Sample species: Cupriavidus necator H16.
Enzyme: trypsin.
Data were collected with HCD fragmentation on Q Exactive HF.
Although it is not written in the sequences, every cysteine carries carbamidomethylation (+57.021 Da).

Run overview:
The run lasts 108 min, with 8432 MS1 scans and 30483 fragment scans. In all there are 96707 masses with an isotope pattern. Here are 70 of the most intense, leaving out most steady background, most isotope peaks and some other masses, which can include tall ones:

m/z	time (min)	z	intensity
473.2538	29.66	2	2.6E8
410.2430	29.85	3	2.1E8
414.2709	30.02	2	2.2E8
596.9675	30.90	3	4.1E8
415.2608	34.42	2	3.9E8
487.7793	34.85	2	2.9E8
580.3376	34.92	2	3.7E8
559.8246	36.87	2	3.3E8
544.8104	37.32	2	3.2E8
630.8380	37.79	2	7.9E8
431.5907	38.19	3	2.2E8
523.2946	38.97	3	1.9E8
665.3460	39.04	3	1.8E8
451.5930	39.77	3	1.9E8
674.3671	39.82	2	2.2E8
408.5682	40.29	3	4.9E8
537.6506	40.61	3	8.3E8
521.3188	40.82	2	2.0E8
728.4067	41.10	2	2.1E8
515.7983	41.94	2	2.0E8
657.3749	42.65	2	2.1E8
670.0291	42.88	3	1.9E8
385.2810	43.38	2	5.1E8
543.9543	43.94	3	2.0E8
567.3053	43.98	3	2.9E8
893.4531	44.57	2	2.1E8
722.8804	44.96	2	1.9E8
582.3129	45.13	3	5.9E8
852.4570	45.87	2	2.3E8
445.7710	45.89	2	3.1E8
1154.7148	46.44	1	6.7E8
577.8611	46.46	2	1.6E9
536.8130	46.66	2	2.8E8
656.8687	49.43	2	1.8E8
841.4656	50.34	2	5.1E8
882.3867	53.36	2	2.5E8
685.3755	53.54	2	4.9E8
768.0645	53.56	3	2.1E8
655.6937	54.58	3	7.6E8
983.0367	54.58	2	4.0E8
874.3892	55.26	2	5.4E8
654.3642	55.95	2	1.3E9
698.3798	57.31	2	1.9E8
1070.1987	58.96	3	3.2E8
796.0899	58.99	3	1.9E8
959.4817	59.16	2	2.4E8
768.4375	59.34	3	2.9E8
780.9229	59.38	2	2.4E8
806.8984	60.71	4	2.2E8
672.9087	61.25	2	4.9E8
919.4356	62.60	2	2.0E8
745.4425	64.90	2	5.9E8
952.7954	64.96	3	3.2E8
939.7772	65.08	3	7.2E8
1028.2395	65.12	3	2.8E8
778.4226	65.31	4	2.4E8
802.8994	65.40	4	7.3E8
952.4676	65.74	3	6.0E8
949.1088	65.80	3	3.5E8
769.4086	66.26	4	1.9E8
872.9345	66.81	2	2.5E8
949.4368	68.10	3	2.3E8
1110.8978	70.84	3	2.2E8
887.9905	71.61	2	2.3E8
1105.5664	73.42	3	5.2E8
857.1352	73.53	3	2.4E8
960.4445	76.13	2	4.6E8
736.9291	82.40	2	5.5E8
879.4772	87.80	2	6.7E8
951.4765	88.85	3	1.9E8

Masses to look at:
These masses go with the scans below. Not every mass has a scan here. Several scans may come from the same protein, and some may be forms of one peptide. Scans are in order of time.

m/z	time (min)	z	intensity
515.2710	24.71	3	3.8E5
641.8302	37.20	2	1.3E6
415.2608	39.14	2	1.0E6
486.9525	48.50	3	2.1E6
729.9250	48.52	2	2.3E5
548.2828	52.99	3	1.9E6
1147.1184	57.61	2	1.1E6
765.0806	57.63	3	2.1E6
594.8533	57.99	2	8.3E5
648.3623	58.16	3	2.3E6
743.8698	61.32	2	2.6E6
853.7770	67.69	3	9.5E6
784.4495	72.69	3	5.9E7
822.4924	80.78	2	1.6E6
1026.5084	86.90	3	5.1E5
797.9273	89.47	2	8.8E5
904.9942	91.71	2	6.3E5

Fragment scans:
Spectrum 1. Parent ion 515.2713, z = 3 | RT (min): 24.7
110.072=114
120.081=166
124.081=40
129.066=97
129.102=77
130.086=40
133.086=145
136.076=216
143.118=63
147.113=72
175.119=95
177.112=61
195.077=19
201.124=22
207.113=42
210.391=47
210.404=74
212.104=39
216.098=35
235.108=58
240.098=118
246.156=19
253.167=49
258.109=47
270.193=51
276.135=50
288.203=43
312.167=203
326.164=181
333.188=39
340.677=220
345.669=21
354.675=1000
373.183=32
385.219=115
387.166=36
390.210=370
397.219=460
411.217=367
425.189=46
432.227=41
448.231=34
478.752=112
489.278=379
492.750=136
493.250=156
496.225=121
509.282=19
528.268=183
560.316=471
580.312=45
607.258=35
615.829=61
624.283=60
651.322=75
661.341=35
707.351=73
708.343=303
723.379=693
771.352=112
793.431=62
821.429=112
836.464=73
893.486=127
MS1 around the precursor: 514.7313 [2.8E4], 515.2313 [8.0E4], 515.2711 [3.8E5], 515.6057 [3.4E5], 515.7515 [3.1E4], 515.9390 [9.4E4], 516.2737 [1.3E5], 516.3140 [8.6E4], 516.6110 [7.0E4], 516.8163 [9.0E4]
Marked peaks: no assignments
Candidate sequences: no confident match

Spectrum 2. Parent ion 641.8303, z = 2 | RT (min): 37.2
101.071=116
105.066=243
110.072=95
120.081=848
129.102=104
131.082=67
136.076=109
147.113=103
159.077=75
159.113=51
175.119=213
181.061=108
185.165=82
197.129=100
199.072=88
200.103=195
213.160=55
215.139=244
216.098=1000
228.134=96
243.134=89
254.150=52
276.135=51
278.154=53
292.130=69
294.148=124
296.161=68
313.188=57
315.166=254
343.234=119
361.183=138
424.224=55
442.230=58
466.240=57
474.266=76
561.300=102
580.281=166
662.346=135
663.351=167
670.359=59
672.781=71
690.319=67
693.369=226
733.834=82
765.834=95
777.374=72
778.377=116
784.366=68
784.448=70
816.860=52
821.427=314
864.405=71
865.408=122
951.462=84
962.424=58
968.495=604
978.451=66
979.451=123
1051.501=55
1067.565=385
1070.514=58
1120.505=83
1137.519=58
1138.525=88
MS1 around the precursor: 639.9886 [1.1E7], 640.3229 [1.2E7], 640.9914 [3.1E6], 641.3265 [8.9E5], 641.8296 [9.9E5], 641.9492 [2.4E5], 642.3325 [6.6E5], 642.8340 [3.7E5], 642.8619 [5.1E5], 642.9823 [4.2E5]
Marked peaks:
101.071 imm. Q
120.081 imm. F
136.076 imm. Y
175.119 y1
199.072 b2-NH3
216.098 b2
228.134 int QV
276.135 int FQ
292.130 int YQ
315.166 b3
466.240 y3
580.281 y4
693.369 y5
821.427 y6
951.462 y7-NH3
968.495 y7
1067.565 y8
Candidate sequences:
1. SQVFQLNYQR (confident)
From: Type IV pilus biogenesis and competence protein PilQ (pilQ2, Q0K667)

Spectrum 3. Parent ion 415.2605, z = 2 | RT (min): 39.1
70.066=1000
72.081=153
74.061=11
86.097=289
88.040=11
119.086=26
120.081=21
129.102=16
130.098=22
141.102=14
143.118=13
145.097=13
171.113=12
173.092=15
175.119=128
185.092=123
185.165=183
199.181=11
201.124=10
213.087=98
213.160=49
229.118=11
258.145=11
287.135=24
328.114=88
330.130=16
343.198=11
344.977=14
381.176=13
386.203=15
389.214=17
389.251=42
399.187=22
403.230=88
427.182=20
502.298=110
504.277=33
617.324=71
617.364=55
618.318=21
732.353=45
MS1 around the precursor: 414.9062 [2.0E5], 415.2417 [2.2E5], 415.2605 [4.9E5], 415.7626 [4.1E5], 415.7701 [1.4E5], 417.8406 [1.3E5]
Marked peaks:
72.081 imm. V
74.061 imm. T
86.097 imm. L/I
88.040 imm. D
175.119 y1
185.165 a2
213.160 b2
389.251 y3
504.277 y4
617.364 y5
Candidate sequences:
1. VILDLTR (probable)
From: Type IV pilus biogenesis and competence protein PilQ (pilQ2, Q0K667)

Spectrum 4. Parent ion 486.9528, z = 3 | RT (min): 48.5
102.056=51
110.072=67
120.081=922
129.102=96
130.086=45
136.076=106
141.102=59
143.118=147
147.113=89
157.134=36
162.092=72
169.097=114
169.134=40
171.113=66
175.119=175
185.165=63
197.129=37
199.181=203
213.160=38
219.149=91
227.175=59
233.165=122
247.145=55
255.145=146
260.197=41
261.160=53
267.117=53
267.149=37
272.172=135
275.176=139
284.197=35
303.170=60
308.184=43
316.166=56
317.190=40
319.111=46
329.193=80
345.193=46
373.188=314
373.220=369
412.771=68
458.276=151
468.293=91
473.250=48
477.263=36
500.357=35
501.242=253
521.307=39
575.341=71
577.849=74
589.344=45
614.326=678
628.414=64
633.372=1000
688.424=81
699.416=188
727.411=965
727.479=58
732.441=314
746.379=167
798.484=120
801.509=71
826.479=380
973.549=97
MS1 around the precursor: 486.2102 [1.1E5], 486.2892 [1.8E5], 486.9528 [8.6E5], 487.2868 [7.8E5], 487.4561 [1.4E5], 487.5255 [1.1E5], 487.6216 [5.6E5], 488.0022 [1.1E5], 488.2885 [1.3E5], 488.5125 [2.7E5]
Marked peaks:
102.056 imm. E
120.081 imm. F
175.119 y1
185.165 int LV-CO
199.181 int LL-CO
213.160 int LV
219.149 int VF-CO
227.175 int LL
233.165 int FL-CO
247.145 int VF
255.145 y2-NH3
261.160 int FL
272.172 y2
308.184 y5-H2O^2+
317.190 y5^2+
373.220 y3
468.293 y4-H2O
473.250 a4
501.242 b4
614.326 b5
633.372 y5
699.416 a6
727.411 b6
732.441 y6
798.484 a7
826.479 b7
973.549 b8
Candidate sequences:
1. NRTELLVFLTPR (confident)
From: Type IV pilus biogenesis and competence protein PilQ (pilQ2, Q0K667)

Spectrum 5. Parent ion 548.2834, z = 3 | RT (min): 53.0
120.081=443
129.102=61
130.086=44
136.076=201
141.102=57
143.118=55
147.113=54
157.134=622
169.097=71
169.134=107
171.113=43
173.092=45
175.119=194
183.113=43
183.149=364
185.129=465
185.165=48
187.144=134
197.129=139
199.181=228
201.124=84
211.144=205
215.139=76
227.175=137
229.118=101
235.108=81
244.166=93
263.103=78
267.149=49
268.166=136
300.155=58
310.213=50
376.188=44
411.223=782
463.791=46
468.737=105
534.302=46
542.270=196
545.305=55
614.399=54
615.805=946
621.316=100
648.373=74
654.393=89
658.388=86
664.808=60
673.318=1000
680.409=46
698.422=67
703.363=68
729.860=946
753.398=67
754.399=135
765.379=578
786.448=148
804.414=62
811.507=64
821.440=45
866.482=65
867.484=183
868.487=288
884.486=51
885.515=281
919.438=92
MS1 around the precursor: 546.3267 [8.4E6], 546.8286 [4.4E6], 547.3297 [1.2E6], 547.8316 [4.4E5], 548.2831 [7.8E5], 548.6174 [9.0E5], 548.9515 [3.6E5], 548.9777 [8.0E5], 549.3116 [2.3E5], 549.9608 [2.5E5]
Marked peaks:
120.081 imm. F
157.134 a2
175.119 y1
185.129 b2
201.124 int ID-CO
229.118 int ID
235.108 int DF-CO
263.103 int DF
300.155 int AID
376.188 int IDF
411.223 y7^2+
468.737 y8^2+
542.270 y9^2+
615.805 y10^2+
664.808 y11-NH3^2+
673.318 y11^2+
703.363 y6-NH3
729.860 y12^2+
765.379 y13^2+
804.414 y7-NH3
821.440 y7
919.438 y8-NH3
Candidate sequences:
1. LAIDFFDTGFANRR (confident)
From: Type IV pilus biogenesis and competence protein PilQ (pilQ2, Q0K667)

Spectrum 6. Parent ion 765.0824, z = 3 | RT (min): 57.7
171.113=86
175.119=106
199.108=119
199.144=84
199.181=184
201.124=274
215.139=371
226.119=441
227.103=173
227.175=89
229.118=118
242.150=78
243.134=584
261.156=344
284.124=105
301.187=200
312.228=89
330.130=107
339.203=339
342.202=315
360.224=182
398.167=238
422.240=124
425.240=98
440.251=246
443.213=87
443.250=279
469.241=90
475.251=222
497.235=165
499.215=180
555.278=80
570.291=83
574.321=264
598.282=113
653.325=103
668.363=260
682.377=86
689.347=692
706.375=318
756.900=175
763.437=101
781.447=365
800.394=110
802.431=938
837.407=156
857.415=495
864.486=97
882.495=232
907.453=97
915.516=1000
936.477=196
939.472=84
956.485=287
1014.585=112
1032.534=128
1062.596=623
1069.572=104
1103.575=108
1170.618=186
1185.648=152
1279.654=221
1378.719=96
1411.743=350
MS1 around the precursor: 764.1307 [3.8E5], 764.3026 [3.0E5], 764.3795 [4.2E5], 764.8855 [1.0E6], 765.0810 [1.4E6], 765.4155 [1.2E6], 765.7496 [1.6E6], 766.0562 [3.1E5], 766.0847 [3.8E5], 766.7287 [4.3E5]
Marked peaks:
171.113 int TP-CO
199.108 int TP
199.181 int LL-CO
201.124 int VT
215.139 a2
226.119 int PQ
227.103 int PE
227.175 int LL
229.118 int EV
242.150 int QI
243.134 b2
261.156 y2
284.124 int PEG
330.130 int DVD
339.203 int PQI
342.202 b3
360.224 y3
398.167 int PEGN
425.240 b4-H2O
440.251 int TPQI
443.213 int LDVD
443.250 b4
475.251 y4
497.235 int PEGNV
574.321 y5
668.363 b6
689.347 y6
706.375 y13^2+
756.900 y14^2+
763.437 b7-H2O
781.447 b7
802.431 y7
864.486 b8-H2O
882.495 b8
915.516 y8
1014.585 y9
1185.648 y11
1279.654 b12
1378.719 b13
1411.743 y13
Candidate sequences:
1. LEVTPQITPEGNVLLDVDVNK (confident)
From: Type IV pilus biogenesis and competence protein PilQ (pilQ2, Q0K667)

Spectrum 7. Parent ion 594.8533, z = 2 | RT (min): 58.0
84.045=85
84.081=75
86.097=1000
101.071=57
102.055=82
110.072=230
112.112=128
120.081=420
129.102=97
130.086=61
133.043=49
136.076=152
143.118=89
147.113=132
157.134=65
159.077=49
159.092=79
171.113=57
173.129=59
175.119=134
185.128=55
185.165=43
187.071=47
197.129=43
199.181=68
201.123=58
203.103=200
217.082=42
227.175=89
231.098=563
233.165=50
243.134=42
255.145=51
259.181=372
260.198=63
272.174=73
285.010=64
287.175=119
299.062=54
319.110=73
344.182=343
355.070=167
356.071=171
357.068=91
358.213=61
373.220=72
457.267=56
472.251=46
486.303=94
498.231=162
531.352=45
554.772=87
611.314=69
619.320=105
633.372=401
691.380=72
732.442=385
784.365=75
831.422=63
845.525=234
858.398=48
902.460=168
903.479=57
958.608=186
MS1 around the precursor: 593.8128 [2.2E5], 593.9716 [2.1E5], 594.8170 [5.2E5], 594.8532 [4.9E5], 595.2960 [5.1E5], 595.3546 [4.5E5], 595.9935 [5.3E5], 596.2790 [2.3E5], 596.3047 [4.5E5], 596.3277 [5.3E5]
Relative to scan 4, the neutral mass is about 270.14 Da lighter. Shared peaks include scan 4's y1, y2, y3, y5 and y6. Shifted by that mass: scan 4's b4 to 231.098 (b2 here), b5 to 344.182 (b3 here), b6 to 457.267 (b4 here).
Marked peaks:
84.045 imm. E-H2O
86.097 imm. L/I
102.055 imm. E
120.081 imm. F
175.119 y1
199.181 int LL-CO
203.103 a2
227.175 int LL
231.098 b2
243.134 int EL
255.145 y2-NH3
272.174 y2
344.182 b3
358.213 y6-NH3^2+
373.220 y3
457.267 b4
486.303 y4
633.372 y5
732.442 y6
845.525 y7
958.608 y8
Candidate sequences:
1. TELLVFLTPR (confident)
From: Type IV pilus biogenesis and competence protein PilQ (pilQ2, Q0K667)

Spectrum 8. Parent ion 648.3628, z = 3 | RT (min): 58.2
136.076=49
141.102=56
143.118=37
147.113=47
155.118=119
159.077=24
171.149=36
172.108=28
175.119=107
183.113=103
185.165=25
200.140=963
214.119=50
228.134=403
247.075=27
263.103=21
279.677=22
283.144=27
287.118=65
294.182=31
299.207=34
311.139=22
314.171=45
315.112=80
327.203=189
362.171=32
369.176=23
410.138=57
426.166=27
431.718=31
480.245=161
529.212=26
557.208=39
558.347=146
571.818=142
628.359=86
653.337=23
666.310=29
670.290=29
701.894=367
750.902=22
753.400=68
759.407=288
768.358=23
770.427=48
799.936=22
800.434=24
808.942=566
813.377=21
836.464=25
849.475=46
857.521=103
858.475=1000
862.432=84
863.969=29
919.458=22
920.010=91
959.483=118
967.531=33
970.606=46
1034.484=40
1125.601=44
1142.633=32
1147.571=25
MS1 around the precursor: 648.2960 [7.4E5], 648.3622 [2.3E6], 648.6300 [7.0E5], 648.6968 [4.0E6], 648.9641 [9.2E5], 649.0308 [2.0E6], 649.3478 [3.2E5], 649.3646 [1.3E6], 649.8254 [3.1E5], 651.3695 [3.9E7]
Marked peaks:
159.077 int GT
175.119 y1
200.140 a2
228.134 b2
263.103 int DF
279.677 y4^2+
299.207 a3
314.171 int VVD
327.203 b3
362.171 int VDF
558.347 y4
571.818 y10^2+
628.359 y11^2+
701.894 y12^2+
750.902 y13-NH3^2+
753.400 y6-NH3
759.407 y13^2+
770.427 y6
799.936 y14-H2O^2+
800.434 y14-NH3^2+
808.942 y14^2+
849.475 y15-H2O^2+
858.475 b8
967.531 y8-NH3
1125.601 y10-NH3
1142.633 y10
Candidate sequences:
1. NIVVDFLGTTLPDNLRR (confident)
From: Type IV pilus biogenesis and competence protein PilQ (pilQ2, Q0K667)

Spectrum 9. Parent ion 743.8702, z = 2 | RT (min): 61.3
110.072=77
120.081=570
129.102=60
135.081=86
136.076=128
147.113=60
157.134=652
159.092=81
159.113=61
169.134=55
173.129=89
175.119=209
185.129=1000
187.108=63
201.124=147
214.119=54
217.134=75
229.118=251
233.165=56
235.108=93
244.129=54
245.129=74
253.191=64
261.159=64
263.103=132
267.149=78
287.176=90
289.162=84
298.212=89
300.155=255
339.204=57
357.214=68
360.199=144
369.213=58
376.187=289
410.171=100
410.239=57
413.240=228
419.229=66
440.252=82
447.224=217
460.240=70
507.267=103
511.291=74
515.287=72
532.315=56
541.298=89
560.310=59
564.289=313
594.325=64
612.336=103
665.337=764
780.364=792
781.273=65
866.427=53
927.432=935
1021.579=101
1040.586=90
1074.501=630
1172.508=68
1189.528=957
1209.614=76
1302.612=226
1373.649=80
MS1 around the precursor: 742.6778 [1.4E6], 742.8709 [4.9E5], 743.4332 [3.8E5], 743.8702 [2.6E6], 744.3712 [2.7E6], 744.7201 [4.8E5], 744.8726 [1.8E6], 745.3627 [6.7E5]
Against scan 5, the neutral mass is about 156.10 Da lighter. Shared peaks include scan 5's b2 and y1. Moved by the same mass: that scan's y7 to 665.337 (y6 here).
Marked peaks:
120.081 imm. F
157.134 a2
175.119 y1
185.129 b2
201.124 int ID-CO
229.118 int ID
235.108 int DF-CO
263.103 int DF
289.162 y2
298.212 b3
300.155 int AID
360.199 y3
376.187 int IDF
410.171 int DFF
413.240 b4
447.224 int AIDF
507.267 y4
532.315 a5
560.310 b5
564.289 y5
665.337 y6
780.364 y7
927.432 y8
1074.501 y9
1172.508 y10-NH3
1189.528 y10
1302.612 y11
1373.649 y12
Candidate sequences:
1. LAIDFFDTGFANR (confident)
From: Type IV pilus biogenesis and competence protein PilQ (pilQ2, Q0K667)

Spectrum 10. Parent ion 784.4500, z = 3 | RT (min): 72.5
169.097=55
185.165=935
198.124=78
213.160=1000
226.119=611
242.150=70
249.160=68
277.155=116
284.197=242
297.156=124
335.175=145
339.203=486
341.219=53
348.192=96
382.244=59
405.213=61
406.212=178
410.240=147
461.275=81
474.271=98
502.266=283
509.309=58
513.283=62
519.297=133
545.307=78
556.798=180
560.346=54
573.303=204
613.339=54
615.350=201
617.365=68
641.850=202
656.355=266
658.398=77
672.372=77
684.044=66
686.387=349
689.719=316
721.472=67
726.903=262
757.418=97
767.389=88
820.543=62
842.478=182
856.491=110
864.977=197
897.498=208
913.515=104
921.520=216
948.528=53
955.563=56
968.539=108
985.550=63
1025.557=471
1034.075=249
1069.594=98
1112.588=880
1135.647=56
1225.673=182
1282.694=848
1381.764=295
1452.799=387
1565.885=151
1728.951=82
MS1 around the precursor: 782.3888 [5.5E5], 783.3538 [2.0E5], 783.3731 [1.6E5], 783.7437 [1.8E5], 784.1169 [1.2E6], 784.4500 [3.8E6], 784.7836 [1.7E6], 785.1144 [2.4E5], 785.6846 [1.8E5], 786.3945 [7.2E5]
Marked peaks: no assignments
Candidate sequences: no peptide assigned
Part of the spectrum fits: IVAPQLYIAVGISGAIQHLAGMK/3 at m/z 784.12, with b2 213.160, b3 284.197, y3 335.175, y4 406.212, b5 509.309, y5 519.297, y6 656.355, y8 897.498, y9 968.539, y10 1025.557, y11 1112.588, y12 1225.673, y13 1282.694, y14 1381.764, y15 1452.799, y16 1565.885, y17 1728.951

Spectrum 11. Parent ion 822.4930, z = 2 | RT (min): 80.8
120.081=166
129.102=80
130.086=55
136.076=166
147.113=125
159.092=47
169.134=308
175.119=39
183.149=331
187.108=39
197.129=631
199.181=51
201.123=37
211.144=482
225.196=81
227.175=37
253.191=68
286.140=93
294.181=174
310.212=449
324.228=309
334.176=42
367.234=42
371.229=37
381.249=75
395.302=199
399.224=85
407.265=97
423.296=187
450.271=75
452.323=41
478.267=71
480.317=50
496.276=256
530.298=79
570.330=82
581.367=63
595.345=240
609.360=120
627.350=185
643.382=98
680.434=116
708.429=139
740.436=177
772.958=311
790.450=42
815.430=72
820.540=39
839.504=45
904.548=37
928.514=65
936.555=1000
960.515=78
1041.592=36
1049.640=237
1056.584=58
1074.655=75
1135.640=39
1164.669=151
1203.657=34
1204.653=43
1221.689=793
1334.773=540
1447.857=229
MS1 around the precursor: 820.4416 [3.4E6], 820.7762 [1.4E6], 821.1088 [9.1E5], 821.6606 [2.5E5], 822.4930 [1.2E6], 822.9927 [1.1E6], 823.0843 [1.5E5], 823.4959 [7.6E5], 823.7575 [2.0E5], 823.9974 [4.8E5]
Marked peaks:
120.081 imm. F
129.102 y1-H2O
130.086 y1-NH3
136.076 imm. Y
147.113 y1
169.134 a2
183.149 int PL-CO
197.129 b2
199.181 int LL-CO
211.144 int PL
227.175 int LL
286.140 int LGD
294.181 y2
310.212 b3
324.228 int PLL
334.176 int LGY
367.234 int PVLG
381.249 int PLLG
395.302 a4
399.224 int LLGD
407.265 y3
423.296 b4
452.323 a5
480.317 b5
496.276 int PLLGD
530.298 int PVLGY
570.330 y4
595.345 b6
609.360 int PLLGDI
627.350 y5
643.382 int PVLGYL
680.434 a7
708.429 b7
740.436 y6
772.958 y14^2+
839.504 y7
904.548 b9
936.555 y8
1049.640 y9
1074.655 b11
1164.669 y10
1204.653 y11-NH3
1221.689 y11
1334.773 y12
1447.857 y13
Candidate sequences:
1. VPLLGDIPVLGYLFK (confident)
From: Type IV pilus biogenesis and competence protein PilQ (pilQ2, Q0K667)

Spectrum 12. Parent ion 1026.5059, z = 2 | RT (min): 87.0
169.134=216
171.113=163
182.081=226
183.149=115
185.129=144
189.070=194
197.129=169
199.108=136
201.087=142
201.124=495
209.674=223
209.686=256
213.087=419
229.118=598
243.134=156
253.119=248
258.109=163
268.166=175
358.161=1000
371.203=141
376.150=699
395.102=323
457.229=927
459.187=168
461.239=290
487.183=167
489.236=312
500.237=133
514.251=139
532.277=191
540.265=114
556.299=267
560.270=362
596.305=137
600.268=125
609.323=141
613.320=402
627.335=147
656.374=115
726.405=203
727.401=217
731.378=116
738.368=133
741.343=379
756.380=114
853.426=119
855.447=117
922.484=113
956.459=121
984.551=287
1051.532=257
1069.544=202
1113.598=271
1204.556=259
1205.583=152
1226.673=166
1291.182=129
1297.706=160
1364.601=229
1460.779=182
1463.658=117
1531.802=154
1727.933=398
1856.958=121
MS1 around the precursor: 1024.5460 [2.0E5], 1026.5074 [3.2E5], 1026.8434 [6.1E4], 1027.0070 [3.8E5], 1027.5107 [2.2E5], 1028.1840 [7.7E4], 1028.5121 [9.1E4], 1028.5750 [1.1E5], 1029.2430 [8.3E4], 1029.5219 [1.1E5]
Marked peaks: no assignments
Candidate sequences: no peptide assigned

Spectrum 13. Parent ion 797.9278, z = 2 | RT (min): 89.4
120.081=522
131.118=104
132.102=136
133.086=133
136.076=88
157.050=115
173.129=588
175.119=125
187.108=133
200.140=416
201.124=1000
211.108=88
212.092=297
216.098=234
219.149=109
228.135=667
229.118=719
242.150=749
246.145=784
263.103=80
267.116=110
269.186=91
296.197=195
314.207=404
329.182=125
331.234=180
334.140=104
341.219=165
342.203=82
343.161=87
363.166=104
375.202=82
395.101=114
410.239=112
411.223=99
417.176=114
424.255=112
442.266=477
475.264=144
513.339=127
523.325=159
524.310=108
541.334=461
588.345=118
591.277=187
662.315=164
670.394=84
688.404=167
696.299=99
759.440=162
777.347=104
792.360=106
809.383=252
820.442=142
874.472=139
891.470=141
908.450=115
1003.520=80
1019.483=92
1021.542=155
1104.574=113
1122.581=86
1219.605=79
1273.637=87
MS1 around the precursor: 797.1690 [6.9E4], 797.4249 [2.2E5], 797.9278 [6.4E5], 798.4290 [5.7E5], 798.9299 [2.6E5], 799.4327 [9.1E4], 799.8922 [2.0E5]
Marked peaks:
120.081 imm. F
132.102 y1
173.129 a2
201.124 b2
216.098 int TN
228.135 y2-H2O
229.118 y2-NH3
242.150 int LQ
246.145 y2
263.103 int DF
296.197 b3-H2O
314.207 b3
329.182 int TNL
334.140 int FAD
341.219 y3-H2O
342.203 y3-NH3
363.166 int FTN
375.202 int QVF
424.255 b4-H2O
442.266 b4
513.339 a5
523.325 b5-H2O
524.310 b5-NH3
541.334 b5
670.394 b6-H2O
688.404 b6
759.440 b7
874.472 b8
1003.520 b9-H2O
1021.542 b9
1104.574 b10-H2O
1122.581 b10
1219.605 b11-NH3
Candidate sequences:
1. SLLQVFADFTNLNI (confident)
From: Type IV pilus biogenesis and competence protein PilQ (pilQ2, Q0K667)

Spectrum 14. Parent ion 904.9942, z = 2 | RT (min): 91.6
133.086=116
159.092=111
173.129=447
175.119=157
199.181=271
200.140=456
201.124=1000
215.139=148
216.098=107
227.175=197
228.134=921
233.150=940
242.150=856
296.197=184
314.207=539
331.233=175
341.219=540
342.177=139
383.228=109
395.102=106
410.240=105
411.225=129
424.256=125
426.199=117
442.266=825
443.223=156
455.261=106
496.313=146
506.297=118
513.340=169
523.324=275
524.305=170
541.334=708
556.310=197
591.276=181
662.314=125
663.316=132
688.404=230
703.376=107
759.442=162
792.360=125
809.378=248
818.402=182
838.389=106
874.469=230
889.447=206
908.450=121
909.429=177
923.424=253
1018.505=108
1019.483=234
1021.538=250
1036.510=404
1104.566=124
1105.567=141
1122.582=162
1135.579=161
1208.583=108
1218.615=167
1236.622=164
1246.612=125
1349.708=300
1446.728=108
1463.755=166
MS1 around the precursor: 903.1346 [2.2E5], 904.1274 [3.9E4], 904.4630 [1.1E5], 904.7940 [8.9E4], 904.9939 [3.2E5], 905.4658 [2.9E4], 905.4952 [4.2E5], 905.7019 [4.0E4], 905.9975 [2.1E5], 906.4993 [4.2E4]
Relative to scan 13, the neutral mass is about 214.13 Da heavier. Shared peaks include scan 13's b3, b4, b5, b6, b7, b8, b9 and b10.
Marked peaks:
173.129 a2
199.181 int LL-CO
200.140 int QV-CO
201.124 b2
215.139 y2-H2O
216.098 int TN
227.175 int LL
228.134 int QV
233.150 y2
242.150 int LQ
296.197 b3-H2O
314.207 b3
341.219 int LQV
342.177 int NLN
424.256 b4-H2O
442.266 b4
443.223 int TNLN
455.261 int NLNI
513.340 a5
523.324 b5-H2O
524.305 b5-NH3
541.334 b5
688.404 b6
759.442 b7
874.469 b8
1021.538 b9
1104.566 b10-H2O
1105.567 b10-NH3
1122.582 b10
1218.615 b11-H2O
1236.622 b11
1349.708 b12
1446.728 b13-NH3
1463.755 b13
Candidate sequences:
1. SLLQVFADFTNLNIIT (confident)
From: Type IV pilus biogenesis and competence protein PilQ (pilQ2, Q0K667)

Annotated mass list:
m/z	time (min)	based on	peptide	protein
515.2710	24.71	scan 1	unknown	-
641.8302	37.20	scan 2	SQVFQLNYQR	pilQ2
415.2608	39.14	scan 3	VILDLTR	pilQ2
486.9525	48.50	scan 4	NRTELLVFLTPR	pilQ2
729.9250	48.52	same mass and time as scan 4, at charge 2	NRTELLVFLTPR	pilQ2
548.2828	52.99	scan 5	LAIDFFDTGFANRR	pilQ2
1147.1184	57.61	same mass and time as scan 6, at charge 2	LEVTPQITPEGNVLLDVDVNK	pilQ2
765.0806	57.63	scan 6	LEVTPQITPEGNVLLDVDVNK	pilQ2
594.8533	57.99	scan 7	TELLVFLTPR	pilQ2
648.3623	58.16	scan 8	NIVVDFLGTTLPDNLRR	pilQ2
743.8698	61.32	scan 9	LAIDFFDTGFANR	pilQ2
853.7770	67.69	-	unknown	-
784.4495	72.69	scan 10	unknown	-
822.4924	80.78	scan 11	VPLLGDIPVLGYLFK	pilQ2
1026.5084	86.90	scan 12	unknown	-
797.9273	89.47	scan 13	SLLQVFADFTNLNI	pilQ2
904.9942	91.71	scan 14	SLLQVFADFTNLNIIT	pilQ2

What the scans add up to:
- Scans 2, 3, 4, 5, 6, 7, 8, 9, 11, 13 and 14: 11 peptides of Type IV pilus biogenesis and competence protein PilQ (pilQ2, Q0K667). These scans cover residues 73-86, 110-116, 196-212, 292-307, 376-385, 598-618, 665-679 and 686-697 of its 706 residues.